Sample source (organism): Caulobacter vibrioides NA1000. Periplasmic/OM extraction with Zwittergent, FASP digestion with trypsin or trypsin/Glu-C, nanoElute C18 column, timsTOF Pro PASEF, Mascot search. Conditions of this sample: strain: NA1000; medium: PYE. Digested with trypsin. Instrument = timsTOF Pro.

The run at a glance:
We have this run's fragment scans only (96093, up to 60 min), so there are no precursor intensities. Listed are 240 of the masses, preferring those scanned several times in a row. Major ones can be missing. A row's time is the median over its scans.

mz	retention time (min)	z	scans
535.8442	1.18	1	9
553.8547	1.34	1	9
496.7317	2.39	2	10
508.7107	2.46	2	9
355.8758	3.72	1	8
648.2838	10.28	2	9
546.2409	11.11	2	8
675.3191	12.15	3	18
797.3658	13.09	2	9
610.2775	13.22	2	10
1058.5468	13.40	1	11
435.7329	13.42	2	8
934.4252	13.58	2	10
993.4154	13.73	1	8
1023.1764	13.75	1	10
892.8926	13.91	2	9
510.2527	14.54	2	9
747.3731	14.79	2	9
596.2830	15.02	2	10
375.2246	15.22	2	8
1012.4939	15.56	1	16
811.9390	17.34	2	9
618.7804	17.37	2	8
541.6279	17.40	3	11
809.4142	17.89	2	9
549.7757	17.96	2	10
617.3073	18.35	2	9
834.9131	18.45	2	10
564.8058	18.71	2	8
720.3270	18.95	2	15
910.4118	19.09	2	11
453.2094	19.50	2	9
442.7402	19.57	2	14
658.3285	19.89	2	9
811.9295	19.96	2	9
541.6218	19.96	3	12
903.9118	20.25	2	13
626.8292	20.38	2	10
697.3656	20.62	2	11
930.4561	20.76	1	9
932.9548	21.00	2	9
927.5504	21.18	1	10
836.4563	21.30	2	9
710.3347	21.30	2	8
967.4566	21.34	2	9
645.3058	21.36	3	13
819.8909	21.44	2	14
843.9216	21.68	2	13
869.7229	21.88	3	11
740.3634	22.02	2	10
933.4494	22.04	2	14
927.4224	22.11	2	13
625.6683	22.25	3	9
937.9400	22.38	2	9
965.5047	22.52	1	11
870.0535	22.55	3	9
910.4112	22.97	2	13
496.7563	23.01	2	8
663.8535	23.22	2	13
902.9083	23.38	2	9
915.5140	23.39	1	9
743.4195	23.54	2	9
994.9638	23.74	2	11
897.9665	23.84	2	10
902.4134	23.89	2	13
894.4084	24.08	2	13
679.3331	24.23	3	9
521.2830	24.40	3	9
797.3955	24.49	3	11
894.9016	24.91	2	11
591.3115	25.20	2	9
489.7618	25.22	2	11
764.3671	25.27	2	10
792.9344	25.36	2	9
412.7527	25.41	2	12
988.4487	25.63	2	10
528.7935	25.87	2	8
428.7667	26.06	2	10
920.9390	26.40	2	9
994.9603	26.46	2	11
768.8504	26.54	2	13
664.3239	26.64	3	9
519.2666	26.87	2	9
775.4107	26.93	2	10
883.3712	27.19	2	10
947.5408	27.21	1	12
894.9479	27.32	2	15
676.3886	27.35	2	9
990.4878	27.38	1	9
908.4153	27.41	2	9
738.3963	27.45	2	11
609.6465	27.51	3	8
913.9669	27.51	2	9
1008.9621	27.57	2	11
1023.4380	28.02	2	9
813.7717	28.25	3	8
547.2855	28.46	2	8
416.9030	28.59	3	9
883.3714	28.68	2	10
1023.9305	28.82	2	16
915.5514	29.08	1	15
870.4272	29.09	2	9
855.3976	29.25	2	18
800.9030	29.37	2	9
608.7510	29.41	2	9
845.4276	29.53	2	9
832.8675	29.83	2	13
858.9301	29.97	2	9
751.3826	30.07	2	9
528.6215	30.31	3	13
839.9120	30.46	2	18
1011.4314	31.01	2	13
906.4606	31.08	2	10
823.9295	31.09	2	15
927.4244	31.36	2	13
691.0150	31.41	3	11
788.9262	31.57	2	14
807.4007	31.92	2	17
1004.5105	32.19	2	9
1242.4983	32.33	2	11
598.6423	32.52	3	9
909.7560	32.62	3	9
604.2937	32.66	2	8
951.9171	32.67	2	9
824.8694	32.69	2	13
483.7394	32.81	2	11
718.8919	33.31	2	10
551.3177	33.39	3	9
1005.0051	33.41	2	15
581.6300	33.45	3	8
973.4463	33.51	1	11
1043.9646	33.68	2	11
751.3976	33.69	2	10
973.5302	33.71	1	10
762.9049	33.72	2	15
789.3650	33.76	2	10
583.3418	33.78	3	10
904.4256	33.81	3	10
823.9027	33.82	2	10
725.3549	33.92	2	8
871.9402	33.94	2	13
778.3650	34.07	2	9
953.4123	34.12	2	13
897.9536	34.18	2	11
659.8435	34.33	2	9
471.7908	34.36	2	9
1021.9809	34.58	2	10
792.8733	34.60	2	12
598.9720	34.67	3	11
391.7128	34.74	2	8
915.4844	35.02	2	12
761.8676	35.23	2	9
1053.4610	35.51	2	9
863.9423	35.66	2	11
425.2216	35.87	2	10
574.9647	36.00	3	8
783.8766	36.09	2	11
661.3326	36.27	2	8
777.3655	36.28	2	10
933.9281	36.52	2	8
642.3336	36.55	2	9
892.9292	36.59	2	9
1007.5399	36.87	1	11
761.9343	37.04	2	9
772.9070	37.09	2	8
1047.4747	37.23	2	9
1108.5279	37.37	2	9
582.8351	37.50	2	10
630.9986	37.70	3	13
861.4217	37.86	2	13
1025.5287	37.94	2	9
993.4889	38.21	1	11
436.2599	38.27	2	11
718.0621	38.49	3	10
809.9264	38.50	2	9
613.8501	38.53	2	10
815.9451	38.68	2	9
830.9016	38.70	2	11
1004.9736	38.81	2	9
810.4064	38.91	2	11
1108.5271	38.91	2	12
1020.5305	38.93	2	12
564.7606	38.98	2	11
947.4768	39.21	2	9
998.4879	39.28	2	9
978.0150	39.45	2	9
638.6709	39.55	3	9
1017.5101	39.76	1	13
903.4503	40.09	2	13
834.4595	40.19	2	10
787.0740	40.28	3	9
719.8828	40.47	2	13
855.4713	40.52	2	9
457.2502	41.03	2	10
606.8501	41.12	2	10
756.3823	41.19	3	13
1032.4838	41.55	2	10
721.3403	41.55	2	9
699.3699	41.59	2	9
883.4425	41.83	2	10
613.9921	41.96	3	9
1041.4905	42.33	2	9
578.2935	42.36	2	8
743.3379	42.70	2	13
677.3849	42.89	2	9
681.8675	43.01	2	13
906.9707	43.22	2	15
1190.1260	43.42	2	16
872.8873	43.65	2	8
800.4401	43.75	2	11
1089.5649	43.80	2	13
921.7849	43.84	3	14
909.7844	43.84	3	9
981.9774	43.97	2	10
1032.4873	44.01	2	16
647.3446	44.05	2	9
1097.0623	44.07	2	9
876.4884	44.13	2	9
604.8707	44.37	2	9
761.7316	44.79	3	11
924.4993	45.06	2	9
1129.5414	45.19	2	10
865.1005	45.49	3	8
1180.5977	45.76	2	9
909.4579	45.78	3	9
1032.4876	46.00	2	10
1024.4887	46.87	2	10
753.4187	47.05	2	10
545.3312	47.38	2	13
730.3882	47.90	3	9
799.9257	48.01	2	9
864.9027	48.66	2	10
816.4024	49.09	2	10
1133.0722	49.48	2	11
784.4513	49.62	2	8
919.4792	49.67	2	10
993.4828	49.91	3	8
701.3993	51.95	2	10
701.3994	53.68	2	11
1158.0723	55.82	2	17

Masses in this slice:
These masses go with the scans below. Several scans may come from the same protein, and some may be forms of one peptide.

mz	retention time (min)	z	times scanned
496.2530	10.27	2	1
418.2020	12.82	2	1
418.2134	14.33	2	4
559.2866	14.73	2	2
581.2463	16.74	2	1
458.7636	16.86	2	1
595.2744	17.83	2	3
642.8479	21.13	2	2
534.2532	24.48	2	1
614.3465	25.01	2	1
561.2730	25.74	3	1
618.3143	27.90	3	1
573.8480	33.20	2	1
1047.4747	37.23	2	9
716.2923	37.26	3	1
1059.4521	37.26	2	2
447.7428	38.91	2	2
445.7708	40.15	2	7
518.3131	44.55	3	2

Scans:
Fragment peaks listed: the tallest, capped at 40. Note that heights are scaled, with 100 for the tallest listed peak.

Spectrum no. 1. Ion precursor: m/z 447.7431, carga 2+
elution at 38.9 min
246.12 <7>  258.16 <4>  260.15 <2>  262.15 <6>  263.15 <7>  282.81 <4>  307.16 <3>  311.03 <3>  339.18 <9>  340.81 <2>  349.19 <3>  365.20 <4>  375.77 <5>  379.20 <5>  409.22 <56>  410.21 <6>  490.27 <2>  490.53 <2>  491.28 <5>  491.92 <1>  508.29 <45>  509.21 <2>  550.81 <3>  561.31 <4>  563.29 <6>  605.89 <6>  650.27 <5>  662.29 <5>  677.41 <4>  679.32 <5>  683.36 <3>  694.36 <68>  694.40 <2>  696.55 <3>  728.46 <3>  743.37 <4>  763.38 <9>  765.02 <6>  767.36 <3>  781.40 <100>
Best match: ISWVFSR, probability 0.99
Matched peaks: [(262.15, "y2"), (339.18, "y5-NH3^2"), (409.22, "y3"), (490.27, "y4-H2O"), (508.29, "y4"), (694.36, "y5"), (763.38, "y6-H2O"), (781.40, "y6")]

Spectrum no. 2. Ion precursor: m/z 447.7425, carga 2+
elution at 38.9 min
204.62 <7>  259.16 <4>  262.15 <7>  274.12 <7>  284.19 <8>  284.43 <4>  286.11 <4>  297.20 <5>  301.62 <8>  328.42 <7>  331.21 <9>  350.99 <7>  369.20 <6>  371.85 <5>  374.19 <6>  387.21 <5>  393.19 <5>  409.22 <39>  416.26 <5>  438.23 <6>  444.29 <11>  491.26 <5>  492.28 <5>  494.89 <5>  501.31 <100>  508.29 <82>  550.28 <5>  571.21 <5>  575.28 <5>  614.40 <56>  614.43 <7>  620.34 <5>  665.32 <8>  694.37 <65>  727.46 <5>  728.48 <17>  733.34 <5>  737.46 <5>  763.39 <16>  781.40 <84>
Same precursor as scan 1 and at about the same time. Recurring here: that scan's y2, y3, y4, y5 and y6.
Best match: ISWVFSR, probability 0.99
Matched peaks: [(262.15, "y2"), (274.12, "internal-SW"), (409.22, "y3"), (491.26, "y4-NH3"), (508.29, "y4"), (694.37, "y5"), (763.39, "y6-H2O"), (781.40, "y6")]

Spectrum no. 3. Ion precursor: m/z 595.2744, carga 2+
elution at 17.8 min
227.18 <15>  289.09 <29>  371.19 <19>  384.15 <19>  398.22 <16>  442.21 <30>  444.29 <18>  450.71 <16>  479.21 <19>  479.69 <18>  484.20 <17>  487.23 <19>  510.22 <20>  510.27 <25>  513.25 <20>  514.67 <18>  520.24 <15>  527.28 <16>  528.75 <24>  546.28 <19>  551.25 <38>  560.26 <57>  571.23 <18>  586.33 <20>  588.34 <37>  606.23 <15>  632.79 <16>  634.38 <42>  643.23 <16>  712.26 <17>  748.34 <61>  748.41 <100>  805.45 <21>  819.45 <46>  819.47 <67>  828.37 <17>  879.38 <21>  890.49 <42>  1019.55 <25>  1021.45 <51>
Best match: APAAMAAAC(+57.02)AER, probability 0.90
Matched peaks: [(442.21, "b5"), (513.25, "b6"), (748.34, "y7"), (879.38, "y8"), (1021.45, "y10")]

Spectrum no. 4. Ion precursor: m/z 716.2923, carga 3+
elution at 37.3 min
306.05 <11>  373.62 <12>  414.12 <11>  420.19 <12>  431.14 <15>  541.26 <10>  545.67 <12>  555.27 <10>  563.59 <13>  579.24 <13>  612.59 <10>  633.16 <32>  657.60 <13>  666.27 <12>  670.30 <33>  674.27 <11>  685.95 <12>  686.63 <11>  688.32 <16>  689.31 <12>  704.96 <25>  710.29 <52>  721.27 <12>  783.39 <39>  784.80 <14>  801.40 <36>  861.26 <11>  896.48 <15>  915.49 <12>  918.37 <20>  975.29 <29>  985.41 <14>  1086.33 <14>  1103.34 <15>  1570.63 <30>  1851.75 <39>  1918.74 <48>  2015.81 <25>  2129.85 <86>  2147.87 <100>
Best match: EVSKDELLEEDDLPEGYGG with an iron(III) ion in place of three protons (+52.911 Da); the site is not settled, probability 0.40
Matched peaks: [(541.26, "b5-H2O"), (579.24, "y6"), (670.30, "b6-H2O"), (688.32, "b6"), (710.29, "p-H2O^3"), (783.39, "b7-H2O"), (801.40, "b7"), (896.48, "b8-H2O"), (975.29, "y9"), (1086.33, "y10-H2O"), (1851.75, "b16"), (1918.74, "y17")]

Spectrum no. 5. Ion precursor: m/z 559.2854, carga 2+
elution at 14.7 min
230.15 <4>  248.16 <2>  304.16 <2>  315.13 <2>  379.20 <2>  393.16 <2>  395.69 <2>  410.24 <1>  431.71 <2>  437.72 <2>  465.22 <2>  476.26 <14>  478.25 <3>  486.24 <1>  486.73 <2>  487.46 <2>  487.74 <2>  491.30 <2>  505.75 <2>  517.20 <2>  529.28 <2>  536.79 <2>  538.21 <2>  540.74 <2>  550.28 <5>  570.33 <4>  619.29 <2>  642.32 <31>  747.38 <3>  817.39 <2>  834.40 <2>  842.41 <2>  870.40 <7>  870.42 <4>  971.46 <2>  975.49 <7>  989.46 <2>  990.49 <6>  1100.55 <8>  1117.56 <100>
Best match: AAIDRDPMTK, probability 0.99
Matched peaks: [(230.15, "y2-H2O"), (248.16, "y2"), (379.20, "y3"), (431.71, "y7^2"), (476.26, "y4"), (486.24, "b9^2"), (550.28, "p-H2O^2"), (642.32, "b6"), (747.38, "y6"), (870.42, "b8"), (971.46, "b9"), (975.49, "y8"), (1117.56, "p")]

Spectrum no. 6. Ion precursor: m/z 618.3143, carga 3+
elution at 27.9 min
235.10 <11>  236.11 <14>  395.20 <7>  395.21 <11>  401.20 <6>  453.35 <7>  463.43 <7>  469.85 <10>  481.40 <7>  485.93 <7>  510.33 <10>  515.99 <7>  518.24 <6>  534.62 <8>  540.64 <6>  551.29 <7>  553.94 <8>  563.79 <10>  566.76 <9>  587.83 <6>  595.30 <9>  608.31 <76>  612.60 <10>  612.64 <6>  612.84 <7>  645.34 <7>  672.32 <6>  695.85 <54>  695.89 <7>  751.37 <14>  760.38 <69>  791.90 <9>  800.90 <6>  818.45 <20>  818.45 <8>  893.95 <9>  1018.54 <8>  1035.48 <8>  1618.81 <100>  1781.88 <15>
Best match: AYVETDRAEPINVYGR, probability 0.99
Matched peaks: [(395.21, "y3"), (518.24, "b9^2"), (566.76, "b10^2"), (608.31, "y5"), (612.64, "p-NH3^3"), (645.34, "y11^2"), (695.85, "y12^2"), (751.37, "y13-H2O^2"), (760.38, "y13^2"), (800.90, "y14-H2O^2"), (818.45, "y7"), (1018.54, "y9"), (1035.48, "b9"), (1618.81, "y14"), (1781.88, "y15")]

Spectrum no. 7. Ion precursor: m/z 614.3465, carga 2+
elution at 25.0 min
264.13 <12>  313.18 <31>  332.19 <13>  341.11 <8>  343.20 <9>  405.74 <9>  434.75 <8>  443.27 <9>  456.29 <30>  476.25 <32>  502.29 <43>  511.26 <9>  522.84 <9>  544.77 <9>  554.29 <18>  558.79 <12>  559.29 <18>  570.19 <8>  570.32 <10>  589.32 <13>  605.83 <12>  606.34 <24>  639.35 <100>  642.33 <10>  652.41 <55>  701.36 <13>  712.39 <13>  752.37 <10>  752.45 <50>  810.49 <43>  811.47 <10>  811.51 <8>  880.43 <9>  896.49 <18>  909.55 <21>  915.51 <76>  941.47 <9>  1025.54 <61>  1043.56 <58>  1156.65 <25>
Best match: ALQYIHGIGQK, probability 0.99
Matched peaks: [(313.18, "b3"), (332.19, "y3"), (476.25, "b4"), (502.29, "y5"), (570.32, "y10-NH3^2"), (589.32, "b5"), (605.83, "p-NH3^2"), (639.35, "y6"), (752.45, "y7"), (896.49, "b8"), (915.51, "y8"), (1043.56, "y9"), (1156.65, "y10")]

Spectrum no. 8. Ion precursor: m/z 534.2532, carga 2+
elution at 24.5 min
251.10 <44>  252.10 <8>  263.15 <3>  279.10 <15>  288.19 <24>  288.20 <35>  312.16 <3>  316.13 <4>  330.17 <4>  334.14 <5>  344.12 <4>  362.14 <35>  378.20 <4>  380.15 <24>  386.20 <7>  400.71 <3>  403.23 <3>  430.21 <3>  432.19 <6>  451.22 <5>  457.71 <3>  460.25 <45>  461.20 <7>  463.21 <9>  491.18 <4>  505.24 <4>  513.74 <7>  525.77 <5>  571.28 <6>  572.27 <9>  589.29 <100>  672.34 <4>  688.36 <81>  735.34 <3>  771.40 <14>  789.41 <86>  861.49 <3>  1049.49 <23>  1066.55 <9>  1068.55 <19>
Best match: DYTVEGDLR, probability 0.99
Matched peaks: [(251.10, "a2"), (279.10, "b2"), (288.20, "y2"), (362.14, "b3-H2O"), (380.15, "b3"), (386.20, "y3-NH3"), (403.23, "y3"), (460.25, "y4"), (461.20, "b4-H2O"), (571.28, "y5-H2O"), (572.27, "y5-NH3"), (589.29, "y5"), (688.36, "y6"), (771.40, "y7-H2O"), (789.41, "y7")]

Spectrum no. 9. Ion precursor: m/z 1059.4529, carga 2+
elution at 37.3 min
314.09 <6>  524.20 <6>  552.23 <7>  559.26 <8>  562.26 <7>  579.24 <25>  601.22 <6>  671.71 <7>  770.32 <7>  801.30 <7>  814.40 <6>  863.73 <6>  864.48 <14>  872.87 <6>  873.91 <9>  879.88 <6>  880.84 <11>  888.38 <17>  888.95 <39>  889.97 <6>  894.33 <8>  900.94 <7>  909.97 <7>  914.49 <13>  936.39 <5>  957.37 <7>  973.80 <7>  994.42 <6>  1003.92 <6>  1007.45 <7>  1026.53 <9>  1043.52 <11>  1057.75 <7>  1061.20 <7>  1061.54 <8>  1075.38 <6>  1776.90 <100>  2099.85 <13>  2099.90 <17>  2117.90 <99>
Best match: EVSKDELLEEDDLPEGYGG and an aluminium ion in place of three protons (+23.958 Da), position not fixed by the fragments, probability 0.40
Matched peaks: [(559.26, "b5"), (579.24, "y6"), (770.32, "b13^2"), (914.49, "b8"), (936.39, "y17-H2O^2"), (1043.52, "b9"), (1075.38, "y10"), (2117.90, "p")]

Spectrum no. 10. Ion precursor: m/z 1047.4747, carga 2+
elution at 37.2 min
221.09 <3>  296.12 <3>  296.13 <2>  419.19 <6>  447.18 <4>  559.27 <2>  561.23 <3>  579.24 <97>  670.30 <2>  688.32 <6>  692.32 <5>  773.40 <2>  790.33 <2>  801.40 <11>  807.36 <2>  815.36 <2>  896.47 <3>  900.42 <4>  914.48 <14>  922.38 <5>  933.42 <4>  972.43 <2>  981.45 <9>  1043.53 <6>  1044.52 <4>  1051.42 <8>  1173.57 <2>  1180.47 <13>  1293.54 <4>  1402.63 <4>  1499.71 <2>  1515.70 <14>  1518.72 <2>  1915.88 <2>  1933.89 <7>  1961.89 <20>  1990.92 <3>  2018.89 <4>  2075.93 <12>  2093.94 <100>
Best match: EVSKDELLEEDDLPEGYGG, probability 0.99
Matched peaks: [(221.09, "internal-GY"), (296.12, "y3"), (559.27, "b5"), (561.23, "y6-H2O"), (579.24, "y6"), (670.30, "b6-H2O"), (688.32, "b6"), (692.32, "y7"), (773.40, "a7"), (801.40, "b7"), (807.36, "y8"), (896.47, "b8-H2O"), (914.48, "b8"), (922.38, "y9"), (933.42, "y17^2"), (972.43, "b17-H2O^2"), (981.45, "b17^2"), (1043.53, "b9"), (1051.42, "y10"), (1180.47, "y11"), (1293.54, "y12"), (1402.63, "b12"), (1515.70, "b13"), (1933.89, "a17"), (1961.89, "b17"), (1990.92, "a18"), (2018.89, "b18"), (2093.94, "p")]

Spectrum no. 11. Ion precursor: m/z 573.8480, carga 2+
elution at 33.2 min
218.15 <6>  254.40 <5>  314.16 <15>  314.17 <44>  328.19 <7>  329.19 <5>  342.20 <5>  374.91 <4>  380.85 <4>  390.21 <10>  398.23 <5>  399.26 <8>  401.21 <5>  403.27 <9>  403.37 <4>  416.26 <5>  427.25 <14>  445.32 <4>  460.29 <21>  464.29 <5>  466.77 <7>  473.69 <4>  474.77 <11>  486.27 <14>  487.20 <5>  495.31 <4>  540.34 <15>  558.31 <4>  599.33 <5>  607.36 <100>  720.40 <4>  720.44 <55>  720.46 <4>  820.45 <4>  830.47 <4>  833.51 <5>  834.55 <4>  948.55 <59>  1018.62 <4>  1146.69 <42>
Best match: VVDLIFGK(+57.02)AK, probability 0.90
Matched peaks: [(218.15, "y2"), (314.17, "b3"), (342.20, "internal-DLI"), (403.27, "y3"), (427.25, "b4"), (460.29, "y4"), (474.77, "y8^2"), (540.34, "b5"), (607.36, "y5"), (720.44, "y6"), (833.51, "y7"), (948.55, "y8"), (1146.69, "p")]

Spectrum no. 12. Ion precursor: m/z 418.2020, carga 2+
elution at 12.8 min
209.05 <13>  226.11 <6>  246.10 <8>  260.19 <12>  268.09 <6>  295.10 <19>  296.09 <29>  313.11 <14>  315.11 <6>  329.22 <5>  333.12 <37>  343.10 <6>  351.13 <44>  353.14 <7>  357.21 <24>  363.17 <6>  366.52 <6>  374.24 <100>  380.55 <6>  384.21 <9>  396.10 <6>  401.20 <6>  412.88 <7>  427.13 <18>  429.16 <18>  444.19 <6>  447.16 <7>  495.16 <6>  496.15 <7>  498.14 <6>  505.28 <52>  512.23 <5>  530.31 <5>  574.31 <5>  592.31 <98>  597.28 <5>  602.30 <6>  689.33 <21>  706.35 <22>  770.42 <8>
Best match: ENSMNIK, probability 0.99
Matched peaks: [(260.19, "y2"), (313.11, "b3-H2O"), (315.11, "internal-NSM-H2O"), (333.12, "internal-NSM"), (357.21, "y3-NH3"), (374.24, "y3"), (447.16, "internal-NSMN"), (505.28, "y4"), (574.31, "y5-H2O"), (592.31, "y5"), (689.33, "y6-NH3"), (706.35, "y6")]

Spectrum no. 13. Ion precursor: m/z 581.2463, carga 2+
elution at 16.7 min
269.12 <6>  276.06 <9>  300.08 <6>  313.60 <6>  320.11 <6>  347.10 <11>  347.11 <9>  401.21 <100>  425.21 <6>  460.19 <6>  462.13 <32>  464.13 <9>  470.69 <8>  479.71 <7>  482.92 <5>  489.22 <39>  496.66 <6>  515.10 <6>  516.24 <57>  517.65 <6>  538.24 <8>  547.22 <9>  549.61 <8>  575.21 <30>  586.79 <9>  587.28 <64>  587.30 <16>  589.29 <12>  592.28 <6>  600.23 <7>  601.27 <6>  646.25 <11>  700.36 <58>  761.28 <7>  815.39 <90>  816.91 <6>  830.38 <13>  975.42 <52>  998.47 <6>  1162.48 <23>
Best match: ADC(+57.02)DLADPER, probability 0.99
Matched peaks: [(276.06, "internal-DC(+57.02)"), (347.10, "b3"), (401.21, "y3"), (460.19, "internal-C(+57.02)DLA"), (462.13, "b4"), (516.24, "y4"), (575.21, "b5"), (587.28, "y5"), (646.25, "b6"), (700.36, "y6"), (761.28, "b7"), (815.39, "y7"), (975.42, "y8")]

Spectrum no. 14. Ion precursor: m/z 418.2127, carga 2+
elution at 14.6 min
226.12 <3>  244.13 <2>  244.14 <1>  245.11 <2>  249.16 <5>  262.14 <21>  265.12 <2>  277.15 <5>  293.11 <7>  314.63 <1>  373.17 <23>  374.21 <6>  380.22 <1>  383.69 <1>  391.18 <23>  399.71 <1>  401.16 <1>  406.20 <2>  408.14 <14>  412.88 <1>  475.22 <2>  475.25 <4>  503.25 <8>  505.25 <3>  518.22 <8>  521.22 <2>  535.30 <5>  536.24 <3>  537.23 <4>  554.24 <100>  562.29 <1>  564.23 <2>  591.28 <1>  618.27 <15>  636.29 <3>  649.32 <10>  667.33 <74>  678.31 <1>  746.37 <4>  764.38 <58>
Best match: APIYEDK, probability 0.99
Matched peaks: [(244.13, "y2-H2O"), (249.16, "internal-IY-CO"), (262.14, "y2"), (277.15, "internal-IY"), (373.17, "y3-H2O"), (374.21, "internal-PIY"), (391.18, "y3"), (406.20, "internal-IYE"), (408.14, "internal-YED"), (503.25, "internal-PIYE"), (521.22, "internal-IYED"), (536.24, "y4-H2O"), (554.24, "y4"), (618.27, "internal-PIYED"), (649.32, "y5-H2O"), (667.33, "y5"), (746.37, "y6-H2O"), (764.38, "y6")]

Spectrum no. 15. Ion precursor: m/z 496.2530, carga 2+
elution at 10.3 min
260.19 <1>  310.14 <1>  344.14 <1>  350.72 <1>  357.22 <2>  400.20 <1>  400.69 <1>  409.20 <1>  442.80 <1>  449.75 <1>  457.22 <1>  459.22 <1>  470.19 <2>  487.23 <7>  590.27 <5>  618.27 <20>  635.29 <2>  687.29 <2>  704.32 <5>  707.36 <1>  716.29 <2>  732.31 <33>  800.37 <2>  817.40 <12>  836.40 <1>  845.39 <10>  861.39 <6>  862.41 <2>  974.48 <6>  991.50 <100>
Best match: RENSMNIK, probability 0.99
Matched peaks: [(260.19, "y2"), (357.22, "y3-NH3"), (400.20, "b3"), (409.20, "y7-H2O^2"), (487.23, "b4"), (590.27, "a5"), (618.27, "b5"), (704.32, "a6"), (732.31, "b6"), (817.40, "a7"), (845.39, "b7"), (991.50, "p")]

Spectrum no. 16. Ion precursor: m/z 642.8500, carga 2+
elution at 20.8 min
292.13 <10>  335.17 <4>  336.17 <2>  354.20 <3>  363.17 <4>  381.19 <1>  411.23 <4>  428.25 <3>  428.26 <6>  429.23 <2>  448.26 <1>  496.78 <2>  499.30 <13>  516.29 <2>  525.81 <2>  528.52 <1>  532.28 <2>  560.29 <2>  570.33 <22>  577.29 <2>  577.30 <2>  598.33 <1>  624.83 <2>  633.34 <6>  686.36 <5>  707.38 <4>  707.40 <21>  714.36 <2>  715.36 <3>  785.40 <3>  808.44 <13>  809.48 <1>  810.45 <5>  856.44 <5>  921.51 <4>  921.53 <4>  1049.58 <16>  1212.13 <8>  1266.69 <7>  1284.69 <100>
Best match: no peptide assigned
Seems to contain ions of: AYGALTHAAPGVR (2+, m/z 642.35): b3 292.13, b4 363.17, y4 428.26, y5 499.30, y6 570.33, y7 707.40, b7 714.36, y8 808.44, b9 856.44, y9 921.53, y11 1049.58

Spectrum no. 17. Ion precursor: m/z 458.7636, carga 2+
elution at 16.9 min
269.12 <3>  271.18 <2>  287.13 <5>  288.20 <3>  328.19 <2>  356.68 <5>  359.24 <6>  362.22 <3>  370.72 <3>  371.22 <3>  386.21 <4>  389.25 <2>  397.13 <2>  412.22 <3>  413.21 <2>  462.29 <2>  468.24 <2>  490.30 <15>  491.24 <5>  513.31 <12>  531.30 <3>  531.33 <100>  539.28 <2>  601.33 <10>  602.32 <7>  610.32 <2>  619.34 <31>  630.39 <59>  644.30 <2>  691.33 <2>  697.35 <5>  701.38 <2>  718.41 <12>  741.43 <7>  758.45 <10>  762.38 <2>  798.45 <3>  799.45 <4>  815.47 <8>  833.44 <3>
Best match: TGQVATALR, probability 0.99
Matched peaks: [(269.12, "b3-H2O"), (271.18, "y2-NH3"), (287.13, "b3"), (288.20, "y2"), (359.24, "y3"), (370.72, "y7-H2O^2"), (371.22, "y7-NH3^2"), (386.21, "b4"), (513.31, "y5-H2O"), (531.33, "y5"), (630.39, "y6"), (741.43, "y7-NH3"), (758.45, "y7"), (798.45, "y8-NH3"), (815.47, "y8")]

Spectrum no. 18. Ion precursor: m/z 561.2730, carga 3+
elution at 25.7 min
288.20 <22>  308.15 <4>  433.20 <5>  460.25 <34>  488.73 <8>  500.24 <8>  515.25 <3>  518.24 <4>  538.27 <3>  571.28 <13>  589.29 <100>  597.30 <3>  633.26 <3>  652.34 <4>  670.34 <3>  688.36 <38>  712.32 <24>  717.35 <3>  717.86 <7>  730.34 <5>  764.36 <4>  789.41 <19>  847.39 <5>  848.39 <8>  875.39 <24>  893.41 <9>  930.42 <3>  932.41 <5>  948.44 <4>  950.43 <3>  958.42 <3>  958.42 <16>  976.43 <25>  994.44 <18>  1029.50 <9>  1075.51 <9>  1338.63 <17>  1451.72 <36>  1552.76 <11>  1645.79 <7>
Relative to scan 8, the neutral mass is about 614.31 Da heavier. Shared peaks include scan 8's y2, y4, y5, y6 and y7. Shifted by that mass: that scan's b2 to 893.41 (b7 here), b3 to 994.44 (b8 here).
Best match: ETIDRDYTVEGDLR, probability 0.99
Matched peaks: [(288.20, "y2"), (308.15, "b5^2"), (460.25, "y4"), (488.73, "b8-H2O^2"), (571.28, "y5-H2O"), (589.29, "y5"), (597.30, "b5-H2O"), (670.34, "y6-H2O"), (688.36, "y6"), (712.32, "b6-H2O"), (717.35, "y12-H2O^2"), (717.86, "y12-NH3^2"), (730.34, "b6"), (789.41, "y7"), (875.39, "b7-H2O"), (893.41, "b7"), (976.43, "b8-H2O"), (994.44, "b8"), (1075.51, "b9-H2O"), (1338.63, "y11"), (1451.72, "y12"), (1552.76, "y13")]

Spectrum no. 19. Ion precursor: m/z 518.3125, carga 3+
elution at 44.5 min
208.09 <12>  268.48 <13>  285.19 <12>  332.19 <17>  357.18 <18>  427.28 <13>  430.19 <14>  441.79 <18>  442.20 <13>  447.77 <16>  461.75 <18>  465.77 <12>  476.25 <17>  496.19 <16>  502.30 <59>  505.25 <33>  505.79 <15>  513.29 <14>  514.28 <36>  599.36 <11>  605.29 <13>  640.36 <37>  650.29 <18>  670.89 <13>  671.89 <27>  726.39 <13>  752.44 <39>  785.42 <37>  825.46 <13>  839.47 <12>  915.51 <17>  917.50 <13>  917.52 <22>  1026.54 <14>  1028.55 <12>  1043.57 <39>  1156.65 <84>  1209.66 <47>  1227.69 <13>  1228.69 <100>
Against scan 7, this peptide measures about 325.24 Da heavier. Recurring here: that scan's y5, y7, y8, y9 and y10.
Best match: VLIALQYIHGIGQK, probability 0.99
Matched peaks: [(476.25, "internal-ALQY"), (502.30, "y5"), (670.89, "y12^2"), (752.44, "y7"), (915.51, "y8"), (1026.54, "y9-NH3"), (1043.57, "y9"), (1156.65, "y10"), (1227.69, "y11")]

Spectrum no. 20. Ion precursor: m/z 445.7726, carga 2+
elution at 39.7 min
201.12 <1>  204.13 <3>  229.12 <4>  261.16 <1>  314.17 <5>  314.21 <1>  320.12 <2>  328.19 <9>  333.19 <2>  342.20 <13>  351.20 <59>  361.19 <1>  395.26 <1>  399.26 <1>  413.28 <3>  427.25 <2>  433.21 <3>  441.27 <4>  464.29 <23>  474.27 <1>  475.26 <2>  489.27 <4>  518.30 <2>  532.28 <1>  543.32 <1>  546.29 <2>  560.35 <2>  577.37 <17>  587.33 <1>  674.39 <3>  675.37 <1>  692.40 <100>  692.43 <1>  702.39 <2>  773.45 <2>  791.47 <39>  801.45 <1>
Compared with scan 11, this peptide measures about 256.15 Da lighter. Recurring here: that scan's b3. Shifted by that mass: that scan's y4 to 204.13 (y2 here), y5 to 351.20 (y3 here), y6 to 464.29 (y4 here), y7 to 577.37 (y5 here), y8 to 692.40 (y6 here).
Best match: VVDLIFGK, probability 0.99
Matched peaks: [(201.12, "internal-DL-CO"), (204.13, "y2"), (229.12, "internal-DL"), (261.16, "internal-IF"), (314.17, "b3"), (328.19, "internal-VDL"), (333.19, "y3-H2O"), (342.20, "internal-DLI"), (351.20, "y3"), (441.27, "internal-VDLI"), (464.29, "y4"), (489.27, "internal-DLIF"), (560.35, "y5-NH3"), (577.37, "y5"), (674.39, "y6-H2O"), (675.37, "y6-NH3"), (692.40, "y6"), (773.45, "y7-H2O"), (791.47, "y7")]

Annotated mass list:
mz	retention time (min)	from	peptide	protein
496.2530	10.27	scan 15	RENSMNIK	rpsM
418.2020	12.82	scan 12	ENSMNIK	rpsM
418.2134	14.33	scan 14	APIYEDK	tig
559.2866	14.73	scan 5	AAIDRDPMTK	dTDP-4-dehydrorhamnose reductase (A0A0H3CFS1)
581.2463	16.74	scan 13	ADC(+57.02)DLADPER	dTDP-4-dehydrorhamnose reductase (A0A0H3CFS1)
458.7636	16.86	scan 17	TGQVATALR	dTDP-4-dehydrorhamnose reductase (A0A0H3CFS1)
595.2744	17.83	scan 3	APAAMAAAC(+57.02)AER	dTDP-4-dehydrorhamnose reductase (A0A0H3CFS1)
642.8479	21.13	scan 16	unlabelled	-
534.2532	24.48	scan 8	DYTVEGDLR	rpsM
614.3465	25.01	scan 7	ALQYIHGIGQK	rpsM
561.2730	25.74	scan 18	ETIDRDYTVEGDLR	rpsM
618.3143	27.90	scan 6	AYVETDRAEPINVYGR	dTDP-4-dehydrorhamnose reductase (A0A0H3CFS1)
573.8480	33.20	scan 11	VVDLIFGK(+57.02)AK	tig
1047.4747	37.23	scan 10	EVSKDELLEEDDLPEGYGG	tig
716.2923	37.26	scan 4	EVSKDELLEEDDLPEGYGG with an iron(III) ion in place of three protons (+52.911 Da) (unlocalised) (only a guess)	tig, if the peptide is right
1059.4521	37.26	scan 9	EVSKDELLEEDDLPEGYGG with an aluminium ion in place of three protons (+23.958 Da) (unlocalised) (only a guess)	tig, if the peptide is right
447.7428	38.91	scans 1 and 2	ISWVFSR	dTDP-4-dehydrorhamnose reductase (A0A0H3CFS1)
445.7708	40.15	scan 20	VVDLIFGK	tig
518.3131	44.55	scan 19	VLIALQYIHGIGQK	rpsM

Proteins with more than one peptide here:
- Scans 1, 2, 3, 5, 6, 13 and 17: 6 peptides of dTDP-4-dehydrorhamnose reductase (CCNA_03730, A0A0H3CFS1). These scans cover residues 9-17, 32-41, 80-91, 111-126, 146-152 and 227-236 of its 293 residues.
- Scans 7, 8, 12, 15, 18 and 19: 6 peptides of Small ribosomal subunit protein uS13 (rpsM, B8H4F6). These scans cover residues 15-28 and 58-79 of its 122 residues.
- Scans 10, 11, 14 and 20: 4 peptides of Trigger factor (tig, B8GX17). These scans cover residues 413-429 and 434-452 of its 452 residues. Scans 4 and 9 may belong here too.